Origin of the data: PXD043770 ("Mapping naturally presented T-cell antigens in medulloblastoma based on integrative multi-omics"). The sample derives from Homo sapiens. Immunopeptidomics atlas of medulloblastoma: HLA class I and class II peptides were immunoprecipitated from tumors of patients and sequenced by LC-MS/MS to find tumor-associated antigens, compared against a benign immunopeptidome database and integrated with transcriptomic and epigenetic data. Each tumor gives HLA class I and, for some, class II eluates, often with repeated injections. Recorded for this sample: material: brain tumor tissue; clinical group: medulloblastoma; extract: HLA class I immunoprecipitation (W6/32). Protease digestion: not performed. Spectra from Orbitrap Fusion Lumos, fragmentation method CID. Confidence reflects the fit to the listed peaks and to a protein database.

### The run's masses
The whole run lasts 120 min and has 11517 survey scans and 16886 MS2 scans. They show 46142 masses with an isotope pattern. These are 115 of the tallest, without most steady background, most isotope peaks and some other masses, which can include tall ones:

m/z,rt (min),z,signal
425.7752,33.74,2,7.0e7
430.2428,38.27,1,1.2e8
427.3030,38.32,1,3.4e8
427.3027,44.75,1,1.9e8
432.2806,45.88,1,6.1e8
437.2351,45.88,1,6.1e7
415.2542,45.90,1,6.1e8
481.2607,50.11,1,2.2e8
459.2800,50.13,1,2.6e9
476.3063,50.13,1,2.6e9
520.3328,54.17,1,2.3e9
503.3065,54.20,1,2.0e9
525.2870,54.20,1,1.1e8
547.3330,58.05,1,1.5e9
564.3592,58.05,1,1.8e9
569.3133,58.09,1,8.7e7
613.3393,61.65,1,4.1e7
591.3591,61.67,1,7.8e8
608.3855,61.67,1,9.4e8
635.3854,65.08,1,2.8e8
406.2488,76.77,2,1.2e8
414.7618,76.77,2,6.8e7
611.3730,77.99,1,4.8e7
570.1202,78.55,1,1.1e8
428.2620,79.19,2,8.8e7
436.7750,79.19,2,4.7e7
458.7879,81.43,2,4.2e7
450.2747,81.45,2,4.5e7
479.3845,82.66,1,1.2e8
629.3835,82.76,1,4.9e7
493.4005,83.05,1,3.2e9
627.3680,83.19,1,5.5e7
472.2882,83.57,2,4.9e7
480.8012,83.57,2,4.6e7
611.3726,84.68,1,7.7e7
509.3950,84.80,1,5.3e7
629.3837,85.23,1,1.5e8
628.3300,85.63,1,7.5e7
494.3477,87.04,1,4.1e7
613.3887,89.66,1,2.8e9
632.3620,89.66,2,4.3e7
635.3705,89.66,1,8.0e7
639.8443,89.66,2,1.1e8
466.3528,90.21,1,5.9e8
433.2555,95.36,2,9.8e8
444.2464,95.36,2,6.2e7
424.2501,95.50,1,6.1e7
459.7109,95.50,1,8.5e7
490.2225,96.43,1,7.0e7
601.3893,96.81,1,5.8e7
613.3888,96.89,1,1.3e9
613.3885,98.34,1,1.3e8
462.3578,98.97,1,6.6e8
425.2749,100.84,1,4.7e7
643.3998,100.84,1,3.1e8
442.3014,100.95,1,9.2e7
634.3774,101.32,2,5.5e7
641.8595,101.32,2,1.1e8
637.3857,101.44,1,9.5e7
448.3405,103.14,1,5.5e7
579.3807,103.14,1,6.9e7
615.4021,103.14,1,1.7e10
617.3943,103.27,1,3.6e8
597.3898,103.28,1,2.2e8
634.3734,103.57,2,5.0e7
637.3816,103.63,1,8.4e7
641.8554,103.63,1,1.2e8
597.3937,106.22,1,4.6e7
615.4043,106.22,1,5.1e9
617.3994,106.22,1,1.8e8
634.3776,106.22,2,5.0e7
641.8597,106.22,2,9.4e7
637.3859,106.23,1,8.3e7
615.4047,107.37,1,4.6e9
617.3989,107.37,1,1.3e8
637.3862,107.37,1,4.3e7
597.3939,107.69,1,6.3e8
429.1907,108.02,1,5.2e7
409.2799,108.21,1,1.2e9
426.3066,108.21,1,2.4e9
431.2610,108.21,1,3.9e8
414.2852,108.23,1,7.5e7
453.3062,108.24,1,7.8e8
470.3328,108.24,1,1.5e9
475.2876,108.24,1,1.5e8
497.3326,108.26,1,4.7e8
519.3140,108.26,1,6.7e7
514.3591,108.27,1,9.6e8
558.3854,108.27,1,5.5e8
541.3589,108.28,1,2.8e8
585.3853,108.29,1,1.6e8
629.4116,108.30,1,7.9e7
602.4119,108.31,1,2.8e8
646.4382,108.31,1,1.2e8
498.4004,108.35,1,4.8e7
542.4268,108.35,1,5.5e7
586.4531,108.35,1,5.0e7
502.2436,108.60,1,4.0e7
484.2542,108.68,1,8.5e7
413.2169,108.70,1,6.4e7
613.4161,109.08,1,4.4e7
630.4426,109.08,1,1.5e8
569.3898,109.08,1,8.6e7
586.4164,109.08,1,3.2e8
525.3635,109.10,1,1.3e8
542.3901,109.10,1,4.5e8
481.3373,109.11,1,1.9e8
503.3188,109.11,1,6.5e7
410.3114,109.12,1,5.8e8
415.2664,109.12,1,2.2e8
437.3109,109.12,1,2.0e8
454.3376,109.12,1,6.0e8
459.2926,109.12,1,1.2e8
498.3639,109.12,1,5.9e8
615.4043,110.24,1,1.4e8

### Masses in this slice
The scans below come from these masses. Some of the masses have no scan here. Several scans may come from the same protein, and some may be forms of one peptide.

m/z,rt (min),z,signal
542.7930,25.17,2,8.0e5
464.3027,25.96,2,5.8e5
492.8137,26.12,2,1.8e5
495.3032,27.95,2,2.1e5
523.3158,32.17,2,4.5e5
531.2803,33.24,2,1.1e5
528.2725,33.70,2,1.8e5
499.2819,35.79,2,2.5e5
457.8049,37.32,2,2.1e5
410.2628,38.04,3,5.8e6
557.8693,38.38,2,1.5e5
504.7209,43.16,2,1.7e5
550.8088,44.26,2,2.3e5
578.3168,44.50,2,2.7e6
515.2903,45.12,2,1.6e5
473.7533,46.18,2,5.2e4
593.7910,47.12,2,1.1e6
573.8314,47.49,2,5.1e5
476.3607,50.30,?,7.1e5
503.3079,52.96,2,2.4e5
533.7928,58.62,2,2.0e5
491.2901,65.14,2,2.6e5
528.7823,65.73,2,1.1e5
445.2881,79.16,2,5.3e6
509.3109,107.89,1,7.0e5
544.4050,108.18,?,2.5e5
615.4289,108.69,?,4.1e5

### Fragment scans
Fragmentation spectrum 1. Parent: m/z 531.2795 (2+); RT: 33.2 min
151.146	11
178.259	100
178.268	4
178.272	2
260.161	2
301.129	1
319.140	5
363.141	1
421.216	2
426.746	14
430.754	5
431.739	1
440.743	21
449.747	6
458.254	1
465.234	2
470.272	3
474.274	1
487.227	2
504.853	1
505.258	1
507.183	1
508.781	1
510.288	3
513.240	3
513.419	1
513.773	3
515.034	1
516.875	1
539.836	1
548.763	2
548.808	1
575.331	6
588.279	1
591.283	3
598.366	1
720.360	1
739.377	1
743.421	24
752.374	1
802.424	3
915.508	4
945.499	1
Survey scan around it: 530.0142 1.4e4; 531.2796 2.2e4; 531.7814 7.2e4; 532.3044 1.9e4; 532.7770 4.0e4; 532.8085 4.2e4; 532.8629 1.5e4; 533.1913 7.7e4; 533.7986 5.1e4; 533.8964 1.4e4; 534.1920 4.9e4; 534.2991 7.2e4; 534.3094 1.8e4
Sequences that fit:
1. GRFITPAHY	99%
Source protein: Putative RNA polymerase II subunit B1 CTD phosphatase RPAP2 (RPAP2, Q8IXW5)
Ion assignments: 301.129 -> y2-H2O+, 319.140 -> y2+, 431.739 -> b8-H2O++, 440.743 -> b8++, 487.227 -> y4+, 575.331 -> b5+, 588.279 -> y5+, 743.421 -> b7+

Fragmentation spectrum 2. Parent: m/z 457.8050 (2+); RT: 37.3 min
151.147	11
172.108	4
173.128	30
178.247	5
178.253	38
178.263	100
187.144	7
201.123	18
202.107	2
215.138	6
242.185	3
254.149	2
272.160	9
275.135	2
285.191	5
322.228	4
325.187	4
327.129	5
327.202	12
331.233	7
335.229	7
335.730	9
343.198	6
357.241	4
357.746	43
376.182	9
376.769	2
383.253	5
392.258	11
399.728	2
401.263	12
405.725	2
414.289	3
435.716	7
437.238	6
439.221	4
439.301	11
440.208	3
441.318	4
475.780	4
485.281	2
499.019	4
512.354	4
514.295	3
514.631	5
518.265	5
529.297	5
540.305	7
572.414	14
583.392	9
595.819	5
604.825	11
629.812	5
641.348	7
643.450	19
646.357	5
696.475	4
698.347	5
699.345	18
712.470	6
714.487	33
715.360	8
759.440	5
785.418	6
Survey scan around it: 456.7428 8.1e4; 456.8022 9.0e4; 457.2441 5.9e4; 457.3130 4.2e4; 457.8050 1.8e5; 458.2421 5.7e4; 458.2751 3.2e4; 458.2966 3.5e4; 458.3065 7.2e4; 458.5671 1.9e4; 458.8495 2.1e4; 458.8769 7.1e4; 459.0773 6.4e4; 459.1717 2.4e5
Sequences that fit:
1. SLAALKKAL	99%
Source protein: Histone H1.4 (H1-4, P10412) (or a close relative)
Ion assignments: 173.128 -> a2+, 201.123 -> b2+, 254.149 -> b3-H2O+, 272.160 -> b3+, 322.228 -> y6++, 325.187 -> b4-H2O+, 331.233 -> y3+, 343.198 -> b4+, 357.746 -> y7++, 383.253 -> b8-H2O++, 392.258 -> b8++, 414.289 -> y8++, 441.318 -> y4-H2O+, 572.414 -> y5+, 643.450 -> y6+, 712.470 -> b7+, 714.487 -> y7+

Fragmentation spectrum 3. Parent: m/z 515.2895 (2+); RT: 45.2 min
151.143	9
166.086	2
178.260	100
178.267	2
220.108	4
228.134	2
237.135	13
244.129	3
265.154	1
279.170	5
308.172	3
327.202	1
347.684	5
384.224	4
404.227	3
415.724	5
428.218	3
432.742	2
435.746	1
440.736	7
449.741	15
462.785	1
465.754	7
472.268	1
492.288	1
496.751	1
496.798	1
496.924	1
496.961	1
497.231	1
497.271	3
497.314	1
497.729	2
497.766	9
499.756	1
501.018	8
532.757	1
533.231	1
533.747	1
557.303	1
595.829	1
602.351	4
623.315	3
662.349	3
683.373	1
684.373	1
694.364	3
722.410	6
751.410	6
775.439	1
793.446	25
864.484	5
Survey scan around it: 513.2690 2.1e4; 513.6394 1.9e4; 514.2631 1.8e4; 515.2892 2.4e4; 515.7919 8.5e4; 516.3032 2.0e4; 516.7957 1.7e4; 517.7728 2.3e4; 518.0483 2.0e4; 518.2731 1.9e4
Sequences that fit:
1. VHASLDKFL	99%
Source protein: Hemoglobin subunit alpha (HBA1, P69905) (or a close relative)
Ion assignments: 237.135 -> b2+, 279.170 -> y2+, 308.172 -> b3+, 440.736 -> b8-H2O++, 449.741 -> b8++, 465.754 -> y8++, 623.315 -> b6+, 722.410 -> y6+, 751.410 -> b7+, 775.439 -> y7-H2O+, 793.446 -> y7+

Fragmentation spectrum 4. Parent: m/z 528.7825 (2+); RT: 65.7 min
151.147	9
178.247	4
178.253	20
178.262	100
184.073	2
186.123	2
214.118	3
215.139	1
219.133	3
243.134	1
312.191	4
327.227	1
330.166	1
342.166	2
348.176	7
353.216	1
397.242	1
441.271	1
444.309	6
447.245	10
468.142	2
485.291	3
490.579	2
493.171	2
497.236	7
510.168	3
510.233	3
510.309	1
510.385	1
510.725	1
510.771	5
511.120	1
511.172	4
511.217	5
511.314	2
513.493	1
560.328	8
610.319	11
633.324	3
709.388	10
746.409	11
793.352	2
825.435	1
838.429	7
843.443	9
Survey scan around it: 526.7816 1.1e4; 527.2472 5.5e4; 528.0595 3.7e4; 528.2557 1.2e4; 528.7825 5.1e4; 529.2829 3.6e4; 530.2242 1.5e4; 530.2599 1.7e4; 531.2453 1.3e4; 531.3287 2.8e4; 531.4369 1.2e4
Sequences that fit:
1. NVPGEIVESL	99%
Source protein: Beta-casein (CSN2, P02666, Bos taurus), a common contaminant
Ion assignments: 186.123 -> a2+, 214.118 -> b2+, 219.133 -> y2+, 330.166 -> y3-H2O+, 348.176 -> y3+, 447.245 -> y4+, 497.236 -> b5+, 560.328 -> y5+, 610.319 -> b6+, 709.388 -> b7+, 825.435 -> y8-H2O+, 838.429 -> b8+, 843.443 -> y8+

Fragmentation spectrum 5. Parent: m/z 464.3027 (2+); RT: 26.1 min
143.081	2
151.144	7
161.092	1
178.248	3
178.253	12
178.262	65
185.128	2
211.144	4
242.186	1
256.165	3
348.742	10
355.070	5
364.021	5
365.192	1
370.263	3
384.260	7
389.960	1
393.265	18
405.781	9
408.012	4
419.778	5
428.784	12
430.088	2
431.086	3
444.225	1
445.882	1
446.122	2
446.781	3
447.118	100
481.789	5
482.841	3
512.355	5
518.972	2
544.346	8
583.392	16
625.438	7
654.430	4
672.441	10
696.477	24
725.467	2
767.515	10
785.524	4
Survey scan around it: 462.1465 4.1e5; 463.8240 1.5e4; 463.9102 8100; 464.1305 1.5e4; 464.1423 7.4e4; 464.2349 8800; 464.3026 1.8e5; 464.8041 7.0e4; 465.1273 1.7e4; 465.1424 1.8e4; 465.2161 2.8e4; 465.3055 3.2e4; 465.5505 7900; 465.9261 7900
Sequences that fit:
1. AALKKALAAA	99%
Source protein: Histone H1.4 (H1-4, P10412) (or a close relative)
Ion assignments: 143.081 -> b2+, 161.092 -> y2+, 256.165 -> b3+, 348.742 -> b7++, 384.260 -> b4+, 393.265 -> y8++, 419.778 -> b9++, 428.784 -> y9++, 512.355 -> b5+, 544.346 -> y6+, 583.392 -> b6+, 672.441 -> y7+, 696.477 -> b7+, 767.515 -> b8+, 785.524 -> y8+

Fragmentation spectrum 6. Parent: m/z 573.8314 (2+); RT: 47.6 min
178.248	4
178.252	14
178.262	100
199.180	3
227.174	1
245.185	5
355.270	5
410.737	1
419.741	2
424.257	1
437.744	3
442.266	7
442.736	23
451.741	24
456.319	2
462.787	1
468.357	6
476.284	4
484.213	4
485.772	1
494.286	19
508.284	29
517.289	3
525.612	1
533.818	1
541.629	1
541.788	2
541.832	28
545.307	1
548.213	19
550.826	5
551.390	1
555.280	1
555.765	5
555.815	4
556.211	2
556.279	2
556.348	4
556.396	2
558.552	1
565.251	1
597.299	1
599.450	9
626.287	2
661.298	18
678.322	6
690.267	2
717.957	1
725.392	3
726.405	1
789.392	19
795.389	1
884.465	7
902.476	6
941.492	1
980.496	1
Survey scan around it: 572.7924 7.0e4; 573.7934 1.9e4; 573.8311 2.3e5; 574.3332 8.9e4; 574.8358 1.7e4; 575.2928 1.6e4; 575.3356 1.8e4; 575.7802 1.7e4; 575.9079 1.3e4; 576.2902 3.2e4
Sequences that fit:
1. RM[+15.9949]EDIKILI	99%
Source protein: Hypoxia-inducible factor 1-alpha (HIF1A, Q16665)
Ion assignments: 227.174 -> y2-H2O+, 245.185 -> y2+, 355.270 -> int(IKI), 442.736 -> b7-H2O++, 451.741 -> b7++, 468.357 -> y4-H2O+, 484.213 -> b4-CH4SO+, 508.284 -> b8++, 541.832 -> precursor-CH4SO++, 548.213 -> b4+, 597.299 -> b5-CH4SO+, 599.450 -> y5+, 661.298 -> b5+, 725.392 -> b6-CH4SO+, 789.392 -> b6+, 884.465 -> b7-H2O+, 902.476 -> b7+

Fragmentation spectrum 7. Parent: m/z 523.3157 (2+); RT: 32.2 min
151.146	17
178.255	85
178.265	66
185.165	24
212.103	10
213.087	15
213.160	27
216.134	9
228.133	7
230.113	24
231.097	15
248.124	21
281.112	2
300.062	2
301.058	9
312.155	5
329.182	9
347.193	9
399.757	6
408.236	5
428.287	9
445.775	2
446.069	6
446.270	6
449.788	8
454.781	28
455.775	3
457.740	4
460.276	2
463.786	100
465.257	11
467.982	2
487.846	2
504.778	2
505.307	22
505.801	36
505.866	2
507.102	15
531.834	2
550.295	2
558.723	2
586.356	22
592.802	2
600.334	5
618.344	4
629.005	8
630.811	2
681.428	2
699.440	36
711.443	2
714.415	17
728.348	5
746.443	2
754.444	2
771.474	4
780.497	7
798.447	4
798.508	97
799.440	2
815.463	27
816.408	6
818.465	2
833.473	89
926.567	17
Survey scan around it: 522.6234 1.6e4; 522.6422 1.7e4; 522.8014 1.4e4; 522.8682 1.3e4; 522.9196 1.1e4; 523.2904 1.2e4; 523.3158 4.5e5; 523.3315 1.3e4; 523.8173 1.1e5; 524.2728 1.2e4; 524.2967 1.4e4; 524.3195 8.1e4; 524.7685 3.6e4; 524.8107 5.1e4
Sequences that fit:
1. LVSKGTLVQT	99%
Source protein: Histone H1.4 (H1-4, P10412) (or a close relative)
Ion assignments: 185.165 -> a2+, 213.160 -> b2+, 216.134 -> int(SK), 228.133 -> int(VQ), 230.113 -> y2-H2O+, 231.097 -> y2-NH3+, 248.124 -> y2+, 329.182 -> y3-H2O+, 347.193 -> y3+, 399.757 -> b8++, 408.236 -> y8-H2O++, 428.287 -> b4+, 454.781 -> b9-H2O++, 460.276 -> y4+, 463.786 -> b9++, 586.356 -> b6+, 600.334 -> y6-H2O+, 618.344 -> y6+, 681.428 -> b7-H2O+, 699.440 -> b7+, 746.443 -> y7+, 780.497 -> b8-H2O+, 798.508 -> b8+, 815.463 -> y8-H2O+, 833.473 -> y8+, 926.567 -> b9+

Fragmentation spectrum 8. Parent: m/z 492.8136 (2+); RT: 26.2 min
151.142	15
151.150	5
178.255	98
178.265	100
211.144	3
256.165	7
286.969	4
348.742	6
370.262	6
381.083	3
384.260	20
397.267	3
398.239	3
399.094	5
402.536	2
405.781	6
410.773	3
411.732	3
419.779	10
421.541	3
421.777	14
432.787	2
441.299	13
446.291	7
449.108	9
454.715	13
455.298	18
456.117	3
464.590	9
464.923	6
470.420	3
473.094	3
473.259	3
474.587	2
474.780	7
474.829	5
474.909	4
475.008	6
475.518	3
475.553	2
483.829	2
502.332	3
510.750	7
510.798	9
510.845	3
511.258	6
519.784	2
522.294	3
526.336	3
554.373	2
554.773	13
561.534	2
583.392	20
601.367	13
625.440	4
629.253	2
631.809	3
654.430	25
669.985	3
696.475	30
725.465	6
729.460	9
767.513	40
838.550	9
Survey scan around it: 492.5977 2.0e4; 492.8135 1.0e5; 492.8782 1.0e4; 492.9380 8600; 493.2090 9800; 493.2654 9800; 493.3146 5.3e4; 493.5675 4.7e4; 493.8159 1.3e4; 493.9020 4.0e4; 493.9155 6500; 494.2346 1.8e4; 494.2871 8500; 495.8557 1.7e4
Relative to scan 5, this peptide measures about 57.02 Da heavier. Shared peaks include scan 5's b3+, b4+, b6+, b7+, b7++, b8+ and b9++. Moved by the same mass, divided by the ion's charge: scan 5's y6+ to 601.367 (y7+ here), y7+ to 729.460 (y8+ here), y8++ to 421.777 (y9++ here).
Sequences that fit:
1. AALKKALAAAG	99%
Source protein: Histone H1.4 (H1-4, P10412) (or a close relative)
Ion assignments: 256.165 -> b3+, 348.742 -> b7++, 384.260 -> b4+, 410.773 -> b9-H2O++, 419.779 -> b9++, 421.777 -> y9++, 446.291 -> b10-H2O++, 455.298 -> b10++, 583.392 -> b6+, 601.367 -> y7+, 696.475 -> b7+, 729.460 -> y8+, 767.513 -> b8+, 838.550 -> b9+

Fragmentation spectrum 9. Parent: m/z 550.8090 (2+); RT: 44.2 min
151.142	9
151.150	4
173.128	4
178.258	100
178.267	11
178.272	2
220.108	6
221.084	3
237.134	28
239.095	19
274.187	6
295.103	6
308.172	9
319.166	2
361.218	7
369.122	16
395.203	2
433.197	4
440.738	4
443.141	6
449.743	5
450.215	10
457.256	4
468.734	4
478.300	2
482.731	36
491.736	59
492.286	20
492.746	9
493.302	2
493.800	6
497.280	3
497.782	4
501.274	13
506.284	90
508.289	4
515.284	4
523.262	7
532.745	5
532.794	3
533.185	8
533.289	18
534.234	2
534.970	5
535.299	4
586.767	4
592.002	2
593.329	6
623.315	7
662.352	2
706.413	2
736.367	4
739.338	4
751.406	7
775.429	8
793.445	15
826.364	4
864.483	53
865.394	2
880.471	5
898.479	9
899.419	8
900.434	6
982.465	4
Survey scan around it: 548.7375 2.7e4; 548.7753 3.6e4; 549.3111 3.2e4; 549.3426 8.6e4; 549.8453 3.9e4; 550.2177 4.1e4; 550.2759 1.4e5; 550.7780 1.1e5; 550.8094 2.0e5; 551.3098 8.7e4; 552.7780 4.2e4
Against scan 3, this peptide measures about 71.04 Da heavier. Recurring here: that scan's b2+, b3+, b6+, b7+ and b8++. Moved by the same mass, divided by the ion's charge: scan 3's y6+ to 793.445 (y7+ here), y7+ to 864.483 (y8+ here), y8++ to 501.274 (y9++ here).
Sequences that fit:
1. VHASLDKFLA	99%
Source protein: Hemoglobin subunit alpha (HBA1, P69905) (or a close relative)
Ion assignments: 237.134 -> b2+, 308.172 -> b3+, 395.203 -> b4+, 440.738 -> b8-H2O++, 449.743 -> b8++, 478.300 -> y4+, 497.280 -> b9-H2O++, 497.782 -> b9-H2O++ isotope, 501.274 -> y9++, 506.284 -> b9++, 508.289 -> b5+, 593.329 -> y5+, 623.315 -> b6+, 706.413 -> y6+, 751.406 -> b7+, 775.429 -> y7-H2O+, 793.445 -> y7+, 864.483 -> y8+, 880.471 -> b8-H2O+, 898.479 -> b8+
Likely co-fragmented peptide: SLYEM[+15.9949]VSRV/2 at m/z 550.28, with 274.187 -> y2+, 361.218 -> y3+, 736.367 -> y6+, 739.338 -> b6+, 826.364 -> b7+, 982.465 -> b8+

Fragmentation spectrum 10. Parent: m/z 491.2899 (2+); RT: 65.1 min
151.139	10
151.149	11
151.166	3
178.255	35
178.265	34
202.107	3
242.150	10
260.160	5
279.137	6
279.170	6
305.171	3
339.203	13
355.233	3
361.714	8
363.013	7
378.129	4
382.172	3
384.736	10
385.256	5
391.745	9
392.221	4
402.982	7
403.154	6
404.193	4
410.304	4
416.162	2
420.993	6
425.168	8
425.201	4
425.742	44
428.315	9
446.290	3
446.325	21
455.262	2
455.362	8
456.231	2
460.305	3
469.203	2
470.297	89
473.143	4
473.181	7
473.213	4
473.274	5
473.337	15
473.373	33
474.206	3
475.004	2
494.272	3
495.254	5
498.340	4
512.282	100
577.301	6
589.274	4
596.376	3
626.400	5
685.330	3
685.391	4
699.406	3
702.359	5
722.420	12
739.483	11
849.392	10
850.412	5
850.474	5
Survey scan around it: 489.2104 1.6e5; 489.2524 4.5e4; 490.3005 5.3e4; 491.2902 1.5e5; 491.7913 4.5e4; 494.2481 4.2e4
Sequences that fit:
1. QQAAIPIQI	90%
Source protein: Large proline-rich protein BAG6 (BAG6, P46379)
Ion assignments: 242.150 -> y2-H2O+, 260.160 -> y2+, 339.203 -> int(PIQ), 355.233 -> y3-H2O+, 382.172 -> b4-NH3+, 470.297 -> y4+, 494.272 -> b5-H2O+, 495.254 -> b5-NH3+, 512.282 -> b5+, 722.420 -> b7+, 850.474 -> b8+

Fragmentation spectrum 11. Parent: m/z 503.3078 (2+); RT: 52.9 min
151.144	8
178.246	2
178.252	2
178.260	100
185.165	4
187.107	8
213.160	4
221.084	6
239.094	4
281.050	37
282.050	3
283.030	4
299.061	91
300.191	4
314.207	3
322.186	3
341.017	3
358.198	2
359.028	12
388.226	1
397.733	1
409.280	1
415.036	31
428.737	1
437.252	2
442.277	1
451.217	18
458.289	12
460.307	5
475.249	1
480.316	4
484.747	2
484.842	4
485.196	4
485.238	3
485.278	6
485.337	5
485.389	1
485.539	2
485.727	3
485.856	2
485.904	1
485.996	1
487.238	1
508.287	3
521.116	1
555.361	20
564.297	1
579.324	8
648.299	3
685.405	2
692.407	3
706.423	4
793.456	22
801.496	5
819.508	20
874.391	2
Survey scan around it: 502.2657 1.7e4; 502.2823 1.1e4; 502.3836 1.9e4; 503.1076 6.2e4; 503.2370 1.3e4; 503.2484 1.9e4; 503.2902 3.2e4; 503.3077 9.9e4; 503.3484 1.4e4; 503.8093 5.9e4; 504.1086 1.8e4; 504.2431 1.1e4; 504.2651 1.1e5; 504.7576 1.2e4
Sequences that fit:
1. LVTLAAHLPA	99%
Source protein: Hemoglobin subunit alpha (HBA1, P69905) (or a close relative)
Ion assignments: 185.165 -> a2+, 187.107 -> y2+, 213.160 -> b2+, 300.191 -> y3+, 314.207 -> b3+, 388.226 -> y8-H2O++, 409.280 -> b4-H2O+, 437.252 -> y4+, 480.316 -> b5-H2O+, 508.287 -> y5+, 579.324 -> y6+, 692.407 -> y7+, 706.423 -> b7+, 793.456 -> y8+, 801.496 -> b8-H2O+, 819.508 -> b8+
Likely co-fragmented peptide: AIYGNEPEI/2 at m/z 503.25, with 358.198 -> y3+, 487.238 -> y4+, 648.299 -> b6+, 874.391 -> b8+

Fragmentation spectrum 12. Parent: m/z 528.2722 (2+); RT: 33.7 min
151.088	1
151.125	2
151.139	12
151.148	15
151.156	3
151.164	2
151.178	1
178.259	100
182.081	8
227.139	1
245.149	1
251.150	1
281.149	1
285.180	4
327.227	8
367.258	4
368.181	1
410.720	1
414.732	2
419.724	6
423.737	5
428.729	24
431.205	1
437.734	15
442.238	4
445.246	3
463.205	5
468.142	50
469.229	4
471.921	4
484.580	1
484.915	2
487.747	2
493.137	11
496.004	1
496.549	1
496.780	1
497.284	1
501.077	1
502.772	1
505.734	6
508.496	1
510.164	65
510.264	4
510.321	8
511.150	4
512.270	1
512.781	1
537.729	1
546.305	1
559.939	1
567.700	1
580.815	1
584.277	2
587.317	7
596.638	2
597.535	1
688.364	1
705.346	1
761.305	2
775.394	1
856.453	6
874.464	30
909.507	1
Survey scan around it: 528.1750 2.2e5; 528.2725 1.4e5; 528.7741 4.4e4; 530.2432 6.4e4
Sequences that fit:
1. ERSTITSVY	98%
Source protein: Zinc finger E-box-binding homeobox 1 (ZEB1, P37275)
Ion assignments: 182.081 -> y1+, 281.149 -> y2+, 368.181 -> y3+, 428.729 -> b8-H2O++, 437.734 -> b8++, 469.229 -> y4+, 587.317 -> b5+, 688.364 -> b6+, 775.394 -> b7+, 856.453 -> b8-H2O+, 874.464 -> b8+

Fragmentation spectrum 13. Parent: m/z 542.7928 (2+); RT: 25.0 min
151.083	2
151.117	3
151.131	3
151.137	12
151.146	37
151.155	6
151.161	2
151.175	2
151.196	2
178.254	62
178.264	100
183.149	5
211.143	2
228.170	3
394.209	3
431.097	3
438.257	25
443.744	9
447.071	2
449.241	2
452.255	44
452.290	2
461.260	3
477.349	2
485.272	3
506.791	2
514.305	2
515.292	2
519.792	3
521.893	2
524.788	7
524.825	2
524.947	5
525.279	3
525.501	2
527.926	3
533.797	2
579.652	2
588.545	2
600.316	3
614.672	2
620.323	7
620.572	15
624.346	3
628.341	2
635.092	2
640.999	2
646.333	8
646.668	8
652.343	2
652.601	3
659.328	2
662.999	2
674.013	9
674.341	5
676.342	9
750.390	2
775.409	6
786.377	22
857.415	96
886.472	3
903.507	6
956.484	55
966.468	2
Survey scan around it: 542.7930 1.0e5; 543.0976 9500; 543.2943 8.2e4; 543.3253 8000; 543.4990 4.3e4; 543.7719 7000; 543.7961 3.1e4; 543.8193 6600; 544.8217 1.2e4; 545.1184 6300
Sequences that fit:
1. KVAGERYVY	99%
Source protein: ETS translocation variant 4 (ETV4, P43268) (or a close relative)
Ion assignments: 211.143 -> b2-NH3+, 228.170 -> b2+, 394.209 -> b7-NH3++, 443.744 -> b8-NH3++, 452.255 -> b8++, 485.272 -> b5+, 600.316 -> y4+, 624.346 -> b6-NH3+, 786.377 -> y6+, 857.415 -> y7+, 886.472 -> b8-NH3+, 903.507 -> b8+, 956.484 -> y8+

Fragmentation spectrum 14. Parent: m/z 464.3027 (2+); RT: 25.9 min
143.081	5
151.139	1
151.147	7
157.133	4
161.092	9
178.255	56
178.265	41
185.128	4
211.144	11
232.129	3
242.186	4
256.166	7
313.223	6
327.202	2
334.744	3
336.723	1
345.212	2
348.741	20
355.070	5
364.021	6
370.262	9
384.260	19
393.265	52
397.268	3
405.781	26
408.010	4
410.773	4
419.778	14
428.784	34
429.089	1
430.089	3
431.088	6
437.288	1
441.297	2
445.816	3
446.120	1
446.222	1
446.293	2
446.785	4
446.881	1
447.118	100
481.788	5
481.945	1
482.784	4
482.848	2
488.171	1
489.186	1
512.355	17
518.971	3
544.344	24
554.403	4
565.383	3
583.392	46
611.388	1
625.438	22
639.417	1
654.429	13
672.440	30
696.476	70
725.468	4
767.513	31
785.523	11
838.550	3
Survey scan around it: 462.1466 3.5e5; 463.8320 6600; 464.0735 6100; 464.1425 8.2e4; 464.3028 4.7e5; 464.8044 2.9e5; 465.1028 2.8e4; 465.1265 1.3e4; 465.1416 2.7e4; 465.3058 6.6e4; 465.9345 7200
Same precursor as scan 5 and at about the same time. The peaks in common include scan 5's b8+, b9++, y2+, y6+, y7+, y8+, y8++ and y9++.
Sequences that fit:
1. AALKKALAAA	99%
Source protein: Histone H1.4 (H1-4, P10412) (or a close relative)
Ion assignments: 143.081 -> b2+, 157.133 -> int(AL-CO), 161.092 -> y2+, 185.128 -> int(AL), 232.129 -> y3+, 242.186 -> int(LK), 256.166 -> b3+, 313.223 -> int(ALK), 327.202 -> y4-H2O+, 336.723 -> y7++, 345.212 -> y4+, 348.741 -> b7++, 384.260 -> b4+, 393.265 -> y8++, 410.773 -> b9-H2O++, 419.778 -> b9++, 428.784 -> y9++, 512.355 -> b5+, 544.344 -> y6+, 565.383 -> b6-H2O+, 583.392 -> b6+, 672.440 -> y7+, 696.476 -> b7+, 767.513 -> b8+, 785.523 -> y8+, 838.550 -> b9+

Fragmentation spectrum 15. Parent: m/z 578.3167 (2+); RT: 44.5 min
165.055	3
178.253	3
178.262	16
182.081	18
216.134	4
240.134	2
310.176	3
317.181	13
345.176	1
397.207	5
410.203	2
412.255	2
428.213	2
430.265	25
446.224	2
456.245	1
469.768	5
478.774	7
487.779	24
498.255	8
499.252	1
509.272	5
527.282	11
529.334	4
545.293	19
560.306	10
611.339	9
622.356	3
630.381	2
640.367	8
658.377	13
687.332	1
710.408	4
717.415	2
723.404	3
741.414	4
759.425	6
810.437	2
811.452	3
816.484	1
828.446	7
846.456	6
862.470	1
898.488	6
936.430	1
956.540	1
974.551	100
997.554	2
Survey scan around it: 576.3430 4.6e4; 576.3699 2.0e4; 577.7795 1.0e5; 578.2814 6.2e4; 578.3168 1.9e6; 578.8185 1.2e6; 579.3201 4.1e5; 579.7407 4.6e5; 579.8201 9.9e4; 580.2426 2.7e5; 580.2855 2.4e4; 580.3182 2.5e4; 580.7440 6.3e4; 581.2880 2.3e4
Sequences that fit:
1. ASVSTVLTSKY	99%
Source protein: Hemoglobin subunit alpha (HBA1, P69905) (or a close relative)
Ion assignments: 182.081 -> y1+, 216.134 -> int(SK), 240.134 -> b3-H2O+, 310.176 -> y2+, 317.181 -> a4+, 345.176 -> b4+, 397.207 -> y3+, 428.213 -> b5-H2O+, 430.265 -> int(LTSK), 446.224 -> b5+, 478.774 -> b10-H2O++, 487.779 -> b10++, 498.255 -> y4+, 527.282 -> b6-H2O+, 545.293 -> b6+, 611.339 -> y5+, 630.381 -> a7+, 640.367 -> b7-H2O+, 658.377 -> b7+, 710.408 -> y6+, 741.414 -> b8-H2O+, 759.425 -> b8+, 811.452 -> y7+, 828.446 -> b9-H2O+, 846.456 -> b9+, 898.488 -> y8+, 956.540 -> b10-H2O+, 974.551 -> b10+, 997.554 -> y9+

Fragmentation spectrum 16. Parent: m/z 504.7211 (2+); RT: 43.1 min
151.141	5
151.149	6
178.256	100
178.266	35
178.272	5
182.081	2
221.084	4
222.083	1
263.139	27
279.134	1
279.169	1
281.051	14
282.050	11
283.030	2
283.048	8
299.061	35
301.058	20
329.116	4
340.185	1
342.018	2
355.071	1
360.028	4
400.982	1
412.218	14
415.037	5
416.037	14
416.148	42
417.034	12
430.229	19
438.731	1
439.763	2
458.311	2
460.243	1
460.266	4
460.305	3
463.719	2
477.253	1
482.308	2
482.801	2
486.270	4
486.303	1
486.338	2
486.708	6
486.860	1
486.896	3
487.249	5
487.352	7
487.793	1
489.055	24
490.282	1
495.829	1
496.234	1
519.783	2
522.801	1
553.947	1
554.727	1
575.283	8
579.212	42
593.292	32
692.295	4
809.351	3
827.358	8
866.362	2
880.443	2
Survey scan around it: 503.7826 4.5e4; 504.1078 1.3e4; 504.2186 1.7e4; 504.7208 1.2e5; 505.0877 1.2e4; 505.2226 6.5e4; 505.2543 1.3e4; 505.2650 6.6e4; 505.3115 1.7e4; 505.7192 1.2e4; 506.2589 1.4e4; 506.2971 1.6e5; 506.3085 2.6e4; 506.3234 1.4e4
Sequences that fit:
1. AASSIYSM[+15.9949]Y	99%
Source protein: Apoptosis-stimulating of p53 protein 2 (TP53BP2, Q13625)
Ion assignments: 182.081 -> y1+, 329.116 -> y2+, 412.218 -> b5-H2O+, 416.148 -> y3+, 430.229 -> b5+, 575.283 -> b6-H2O+, 579.212 -> y4+, 593.292 -> b6+, 692.295 -> y5+, 809.351 -> b8-H2O+, 827.358 -> b8+, 866.362 -> y7+

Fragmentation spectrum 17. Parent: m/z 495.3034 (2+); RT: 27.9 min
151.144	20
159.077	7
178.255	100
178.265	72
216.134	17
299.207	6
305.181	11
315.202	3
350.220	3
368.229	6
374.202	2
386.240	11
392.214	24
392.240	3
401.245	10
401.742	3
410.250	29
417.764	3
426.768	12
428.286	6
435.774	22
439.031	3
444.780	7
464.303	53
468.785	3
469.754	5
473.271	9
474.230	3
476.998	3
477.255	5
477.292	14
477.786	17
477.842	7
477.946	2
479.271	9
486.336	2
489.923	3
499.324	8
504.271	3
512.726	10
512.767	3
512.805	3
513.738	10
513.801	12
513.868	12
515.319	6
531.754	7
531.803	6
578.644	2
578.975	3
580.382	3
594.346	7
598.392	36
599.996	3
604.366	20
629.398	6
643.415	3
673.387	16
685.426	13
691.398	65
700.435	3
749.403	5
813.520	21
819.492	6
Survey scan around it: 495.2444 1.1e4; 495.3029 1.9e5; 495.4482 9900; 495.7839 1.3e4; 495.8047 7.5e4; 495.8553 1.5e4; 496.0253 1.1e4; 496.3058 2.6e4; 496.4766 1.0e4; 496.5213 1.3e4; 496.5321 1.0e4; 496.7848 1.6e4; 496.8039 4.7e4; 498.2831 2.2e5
Sequences that fit:
1. GLKSLVSKGT	50%
2. GIKSLVSKGT	50%
These differ only by I and L, which have the same mass.
Source protein: Histone H1.4 (H1-4, P10412) (or a close relative)
Ion assignments (first sequence): 159.077 -> y2-H2O+, 216.134 -> int(KS), 299.207 -> b3+, 305.181 -> y3+, 315.202 -> int(VSK), 368.229 -> b4-H2O+, 374.202 -> y4-H2O+, 386.240 -> b4+, 392.214 -> y4+, 401.245 -> y8-H2O++, 410.250 -> y8++, 426.768 -> b9-H2O++, 428.286 -> int(KSLV), 435.774 -> b9++, 473.271 -> y5-H2O+, 499.324 -> b5+, 580.382 -> b6-H2O+, 598.392 -> b6+, 604.366 -> y6+, 673.387 -> y7-H2O+, 685.426 -> b7+, 691.398 -> y7+, 813.520 -> b8+, 819.492 -> y8+

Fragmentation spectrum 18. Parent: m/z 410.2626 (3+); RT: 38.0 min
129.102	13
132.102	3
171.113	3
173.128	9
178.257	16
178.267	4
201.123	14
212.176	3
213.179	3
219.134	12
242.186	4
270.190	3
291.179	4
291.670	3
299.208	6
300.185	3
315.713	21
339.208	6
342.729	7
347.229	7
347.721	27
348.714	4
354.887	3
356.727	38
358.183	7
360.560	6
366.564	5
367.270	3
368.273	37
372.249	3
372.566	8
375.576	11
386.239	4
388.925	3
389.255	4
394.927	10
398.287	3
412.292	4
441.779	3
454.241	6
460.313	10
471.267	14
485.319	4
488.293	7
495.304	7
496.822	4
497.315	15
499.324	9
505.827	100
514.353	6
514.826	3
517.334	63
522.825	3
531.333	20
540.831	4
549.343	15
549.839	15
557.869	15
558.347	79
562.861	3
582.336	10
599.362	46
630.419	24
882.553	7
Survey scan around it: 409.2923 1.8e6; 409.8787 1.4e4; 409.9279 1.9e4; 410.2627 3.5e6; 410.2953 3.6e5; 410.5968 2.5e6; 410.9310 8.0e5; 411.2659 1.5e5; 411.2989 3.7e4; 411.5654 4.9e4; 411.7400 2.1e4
Sequences that fit:
1. NSRIKLGLKSL	50%
2. NSRIKLGIKSL	50%
These differ only by I and L, which have the same mass.
Source protein: Histone H1.4 (H1-4, P10412) (or a close relative)
Ion assignments (first sequence): 132.102 -> y1+, 171.113 -> int(LG), 201.123 -> y2-H2O+, 219.134 -> y2+, 242.186 -> int(IK), 291.179 -> b5-H2O++, 291.670 -> b5-NH3++, 299.208 -> int(KLG), 300.185 -> b5++, 315.713 -> y6++, 347.229 -> y3+, 347.721 -> b6-H2O++, 356.727 -> b6++, 358.183 -> b3+, 372.249 -> y10+++, 386.239 -> int(GLKS), 398.287 -> int(RIK), 412.292 -> int(IKLG), 441.779 -> b8++, 454.241 -> b4-NH3+, 460.313 -> y4+, 471.267 -> b4+, 485.319 -> int(SRIK), 496.822 -> b9-H2O++, 497.315 -> b9-NH3++, 499.324 -> y5-H2O+, 505.827 -> b9++, 514.353 -> y9++, 517.334 -> y5+, 540.831 -> b10-NH3++, 549.343 -> b10++, 557.869 -> y10++, 582.336 -> b5-NH3+, 599.362 -> b5+, 630.419 -> y6+, 882.553 -> b8+

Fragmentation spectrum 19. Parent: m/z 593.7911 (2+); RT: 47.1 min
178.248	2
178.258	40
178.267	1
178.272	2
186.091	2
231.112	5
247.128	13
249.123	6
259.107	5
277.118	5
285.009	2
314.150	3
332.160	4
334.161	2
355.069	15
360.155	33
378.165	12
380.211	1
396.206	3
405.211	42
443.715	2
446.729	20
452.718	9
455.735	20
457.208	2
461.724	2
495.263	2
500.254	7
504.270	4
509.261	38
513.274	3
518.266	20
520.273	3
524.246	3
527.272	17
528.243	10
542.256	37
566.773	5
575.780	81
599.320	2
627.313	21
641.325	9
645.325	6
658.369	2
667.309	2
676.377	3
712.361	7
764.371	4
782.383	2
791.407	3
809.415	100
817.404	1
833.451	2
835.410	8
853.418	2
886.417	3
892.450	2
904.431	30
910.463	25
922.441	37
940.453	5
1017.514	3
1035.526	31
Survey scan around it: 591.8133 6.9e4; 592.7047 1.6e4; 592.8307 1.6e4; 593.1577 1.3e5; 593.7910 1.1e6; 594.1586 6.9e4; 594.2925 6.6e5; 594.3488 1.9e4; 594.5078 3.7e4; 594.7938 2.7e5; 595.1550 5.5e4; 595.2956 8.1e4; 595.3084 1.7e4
Sequences that fit:
1. EFTPAVHASLD	99%
Source protein: Hemoglobin subunit alpha (HBA1, P69905) (or a close relative)
Ion assignments: 247.128 -> y2+, 249.123 -> a2+, 259.107 -> b2-H2O+, 277.118 -> b2+, 334.161 -> y3+, 360.155 -> b3-H2O+, 378.165 -> b3+, 396.206 -> y8-H2O++, 405.211 -> y8++, 446.729 -> y9-H2O++, 455.735 -> y9++, 457.208 -> b4-H2O+, 461.724 -> b9-H2O++, 518.266 -> b10-H2O++, 524.246 -> y5-H2O+, 527.272 -> b10++, 528.243 -> b5-H2O+, 542.256 -> y5+, 627.313 -> b6-H2O+, 641.325 -> y6+, 645.325 -> b6+, 712.361 -> y7+, 764.371 -> b7-H2O+, 782.383 -> b7+, 791.407 -> y8-H2O+, 809.415 -> y8+, 835.410 -> b8-H2O+, 853.418 -> b8+, 892.450 -> y9-H2O+, 910.463 -> y9+, 922.441 -> b9-H2O+, 940.453 -> b9+, 1035.526 -> b10-H2O+

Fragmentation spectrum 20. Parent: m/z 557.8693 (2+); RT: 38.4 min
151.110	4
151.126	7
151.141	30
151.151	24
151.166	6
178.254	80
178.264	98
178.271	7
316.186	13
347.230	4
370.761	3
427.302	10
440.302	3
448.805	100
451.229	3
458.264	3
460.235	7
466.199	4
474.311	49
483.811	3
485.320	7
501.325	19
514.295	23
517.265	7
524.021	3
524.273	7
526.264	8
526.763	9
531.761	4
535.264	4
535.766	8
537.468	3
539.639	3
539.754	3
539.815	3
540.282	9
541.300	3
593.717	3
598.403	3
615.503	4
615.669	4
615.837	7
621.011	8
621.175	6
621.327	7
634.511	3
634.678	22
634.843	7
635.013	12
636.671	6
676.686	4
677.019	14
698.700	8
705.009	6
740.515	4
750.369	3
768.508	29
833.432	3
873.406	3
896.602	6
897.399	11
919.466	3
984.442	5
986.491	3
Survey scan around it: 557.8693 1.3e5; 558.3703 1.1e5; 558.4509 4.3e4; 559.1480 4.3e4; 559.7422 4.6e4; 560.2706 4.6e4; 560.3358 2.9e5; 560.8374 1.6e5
Sequences that fit:
1. SRIKLGLKSL	40%
2. SRIKLGIKSL	40%
3. another sequence or form	20%
These differ only by I and L, which have the same mass.
Source protein: Histone H1.4 (H1-4, P10412) (or a close relative)
Ion assignments (first sequence): 347.230 -> y3+, 448.805 -> b8++, 483.811 -> b9-NH3++, 485.320 -> b4+, 598.403 -> b5+, 740.515 -> a7+, 768.508 -> b7+, 896.602 -> b8+

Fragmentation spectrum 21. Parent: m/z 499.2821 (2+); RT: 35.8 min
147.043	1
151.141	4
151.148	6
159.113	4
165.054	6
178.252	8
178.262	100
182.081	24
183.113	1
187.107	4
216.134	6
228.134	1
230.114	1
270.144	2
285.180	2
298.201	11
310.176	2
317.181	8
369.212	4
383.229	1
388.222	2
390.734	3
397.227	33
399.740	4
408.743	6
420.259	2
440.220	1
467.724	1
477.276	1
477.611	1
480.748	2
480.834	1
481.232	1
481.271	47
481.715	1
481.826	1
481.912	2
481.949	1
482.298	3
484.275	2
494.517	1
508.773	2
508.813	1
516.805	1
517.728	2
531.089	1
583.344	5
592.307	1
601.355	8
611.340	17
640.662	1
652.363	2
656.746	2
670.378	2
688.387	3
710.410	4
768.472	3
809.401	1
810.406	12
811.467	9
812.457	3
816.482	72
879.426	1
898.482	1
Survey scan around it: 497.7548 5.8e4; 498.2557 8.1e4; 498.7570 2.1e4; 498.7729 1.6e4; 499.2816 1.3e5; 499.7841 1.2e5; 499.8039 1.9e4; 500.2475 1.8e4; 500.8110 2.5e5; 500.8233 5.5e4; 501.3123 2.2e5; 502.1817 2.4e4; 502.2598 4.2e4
Relative to scan 15, this peptide measures about 158.07 Da lighter. Shared peaks include that scan's y1+, y2+, y5+, y6+ and y8+. Moved by the same mass, divided by the ion's charge: scan 15's b4+ to 187.107 (b2+ here), b8+ to 601.355 (b6+ here), b9+ to 688.387 (b7+ here), b10+ to 816.482 (b8+ here), b10++ to 408.743 (b8++ here).
Sequences that fit:
1. VSTVLTSKY	99%
Source protein: Hemoglobin subunit alpha (HBA1, P69905) (or a close relative)
Ion assignments: 159.113 -> a2+, 182.081 -> y1+, 187.107 -> b2+, 216.134 -> int(SK), 270.144 -> b3-H2O+, 310.176 -> y2+, 317.181 -> int(TSK), 369.212 -> b4-H2O+, 397.227 -> y7-H2O++, 399.740 -> b8-H2O++, 408.743 -> b8++, 481.232 -> y4-NH3+, 482.298 -> b5-H2O+, 583.344 -> b6-H2O+, 601.355 -> b6+, 611.340 -> y5+, 670.378 -> b7-H2O+, 688.387 -> b7+, 710.410 -> y6+, 816.482 -> b8+, 898.482 -> y8+

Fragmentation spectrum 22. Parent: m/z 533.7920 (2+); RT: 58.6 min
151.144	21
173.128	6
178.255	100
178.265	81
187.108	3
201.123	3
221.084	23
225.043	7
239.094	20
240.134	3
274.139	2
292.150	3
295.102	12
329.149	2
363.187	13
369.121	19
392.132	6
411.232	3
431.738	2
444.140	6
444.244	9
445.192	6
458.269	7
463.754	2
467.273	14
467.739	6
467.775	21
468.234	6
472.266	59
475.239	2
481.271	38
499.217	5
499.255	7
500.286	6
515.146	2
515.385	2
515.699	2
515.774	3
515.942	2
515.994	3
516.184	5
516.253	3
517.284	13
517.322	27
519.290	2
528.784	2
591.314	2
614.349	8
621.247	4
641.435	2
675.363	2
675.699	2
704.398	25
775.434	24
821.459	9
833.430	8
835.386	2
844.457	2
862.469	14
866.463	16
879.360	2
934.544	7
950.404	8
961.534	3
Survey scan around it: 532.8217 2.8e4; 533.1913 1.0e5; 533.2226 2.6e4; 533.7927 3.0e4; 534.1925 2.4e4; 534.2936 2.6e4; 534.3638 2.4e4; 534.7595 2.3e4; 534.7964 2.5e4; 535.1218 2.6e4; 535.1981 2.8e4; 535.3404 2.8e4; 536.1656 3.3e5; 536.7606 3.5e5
Sequences that fit:
1. SLDKFLASVS	99%
Source protein: Hemoglobin subunit alpha (HBA1, P69905) (or a close relative)
Ion assignments: 173.128 -> a2+, 187.108 -> y2-H2O+, 201.123 -> b2+, 274.139 -> y3-H2O+, 292.150 -> y3+, 363.187 -> y4+, 431.738 -> b8++, 444.244 -> b4+, 472.266 -> b9-H2O++, 481.271 -> b9++, 591.314 -> b5+, 704.398 -> b6+, 775.434 -> b7+, 844.457 -> b8-H2O+, 862.469 -> b8+, 866.463 -> y8+, 961.534 -> b9+

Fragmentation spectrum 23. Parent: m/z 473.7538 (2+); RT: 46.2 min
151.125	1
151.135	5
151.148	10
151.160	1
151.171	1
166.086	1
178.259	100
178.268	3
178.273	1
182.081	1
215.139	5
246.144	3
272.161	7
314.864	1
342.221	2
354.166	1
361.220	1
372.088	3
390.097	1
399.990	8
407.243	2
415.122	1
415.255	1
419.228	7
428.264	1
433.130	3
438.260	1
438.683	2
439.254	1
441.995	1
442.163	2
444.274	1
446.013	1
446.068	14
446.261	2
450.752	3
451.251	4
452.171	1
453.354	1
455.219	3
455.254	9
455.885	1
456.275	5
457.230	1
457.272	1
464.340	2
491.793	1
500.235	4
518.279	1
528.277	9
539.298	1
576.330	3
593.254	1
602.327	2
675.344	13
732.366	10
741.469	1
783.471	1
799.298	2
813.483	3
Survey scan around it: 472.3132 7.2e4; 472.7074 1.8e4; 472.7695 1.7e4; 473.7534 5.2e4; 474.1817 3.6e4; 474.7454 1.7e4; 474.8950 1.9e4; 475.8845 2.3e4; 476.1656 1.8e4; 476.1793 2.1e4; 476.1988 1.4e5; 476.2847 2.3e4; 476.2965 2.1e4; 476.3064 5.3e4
Sequences that fit:
1. TLGQQVPGF	95%
Source protein: Large proline-rich protein BAG6 (BAG6, P46379)
Ion assignments: 166.086 -> y1+, 215.139 -> b2+, 272.161 -> b3+, 419.228 -> y4+, 528.277 -> b5+, 675.344 -> y6+, 732.366 -> y7+

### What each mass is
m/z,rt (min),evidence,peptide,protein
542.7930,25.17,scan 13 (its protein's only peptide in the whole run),KVAGERYVY,ETV4 (or a close relative) (rests on one peptide)
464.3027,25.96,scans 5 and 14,AALKKALAAA,H1-4 (or a close relative)
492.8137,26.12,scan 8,AALKKALAAAG,H1-4 (or a close relative)
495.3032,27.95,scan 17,GLKSLVSKGT (I or L uncertain),H1-4 (or a close relative)
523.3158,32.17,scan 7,LVSKGTLVQT,H1-4 (or a close relative)
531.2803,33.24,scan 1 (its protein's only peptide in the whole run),GRFITPAHY,RPAP2 (rests on one peptide)
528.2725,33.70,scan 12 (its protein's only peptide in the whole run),ERSTITSVY,ZEB1 (rests on one peptide)
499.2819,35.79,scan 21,VSTVLTSKY,HBA1 (or a close relative)
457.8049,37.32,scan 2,SLAALKKAL,H1-4 (or a close relative)
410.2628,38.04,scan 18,NSRIKLGLKSL (I or L uncertain),H1-4 (or a close relative)
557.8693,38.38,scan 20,SRIKLGLKSL (I or L uncertain),H1-4 (or a close relative)
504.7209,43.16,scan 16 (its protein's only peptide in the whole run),AASSIYSM[+15.9949]Y,TP53BP2 (rests on one peptide)
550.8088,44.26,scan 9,VHASLDKFLA,HBA1 (or a close relative)
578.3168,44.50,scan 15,ASVSTVLTSKY,HBA1 (or a close relative)
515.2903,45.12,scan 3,VHASLDKFL,HBA1 (or a close relative)
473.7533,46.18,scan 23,TLGQQVPGF,BAG6
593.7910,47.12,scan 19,EFTPAVHASLD,HBA1 (or a close relative)
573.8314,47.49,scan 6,RM[+15.9949]EDIKILI,HIF1A
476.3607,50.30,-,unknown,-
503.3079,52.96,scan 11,LVTLAAHLPA,HBA1 (or a close relative)
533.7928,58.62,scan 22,SLDKFLASVS,HBA1 (or a close relative)
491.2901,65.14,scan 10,QQAAIPIQI,BAG6
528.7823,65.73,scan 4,NVPGEIVESL,"CSN2 of Bos taurus, a contaminant"
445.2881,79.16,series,"probably a PEG-type polymer or detergent, in a series 44.026 Da apart in neutral mass",-
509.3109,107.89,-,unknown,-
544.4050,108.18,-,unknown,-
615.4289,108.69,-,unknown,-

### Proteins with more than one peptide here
- Scans 2, 5, 7, 8, 14, 17, 18 and 20: 7 peptides of Histone H1.4 (H1-4, P10412). These scans cover residues 58-70 and 77-96 of its 219 residues. Each could also come from a close relative.
- Scans 3, 9, 11, 15, 19, 21 and 22: 7 peptides of Hemoglobin subunit alpha (HBA1, P69905). These scans cover residues 107-141 of its 142 residues.
- Scans 10 and 23: 2 peptides of Large proline-rich protein BAG6 (BAG6, P46379). These scans cover residues 371-379 and 487-495 of its 1132 residues.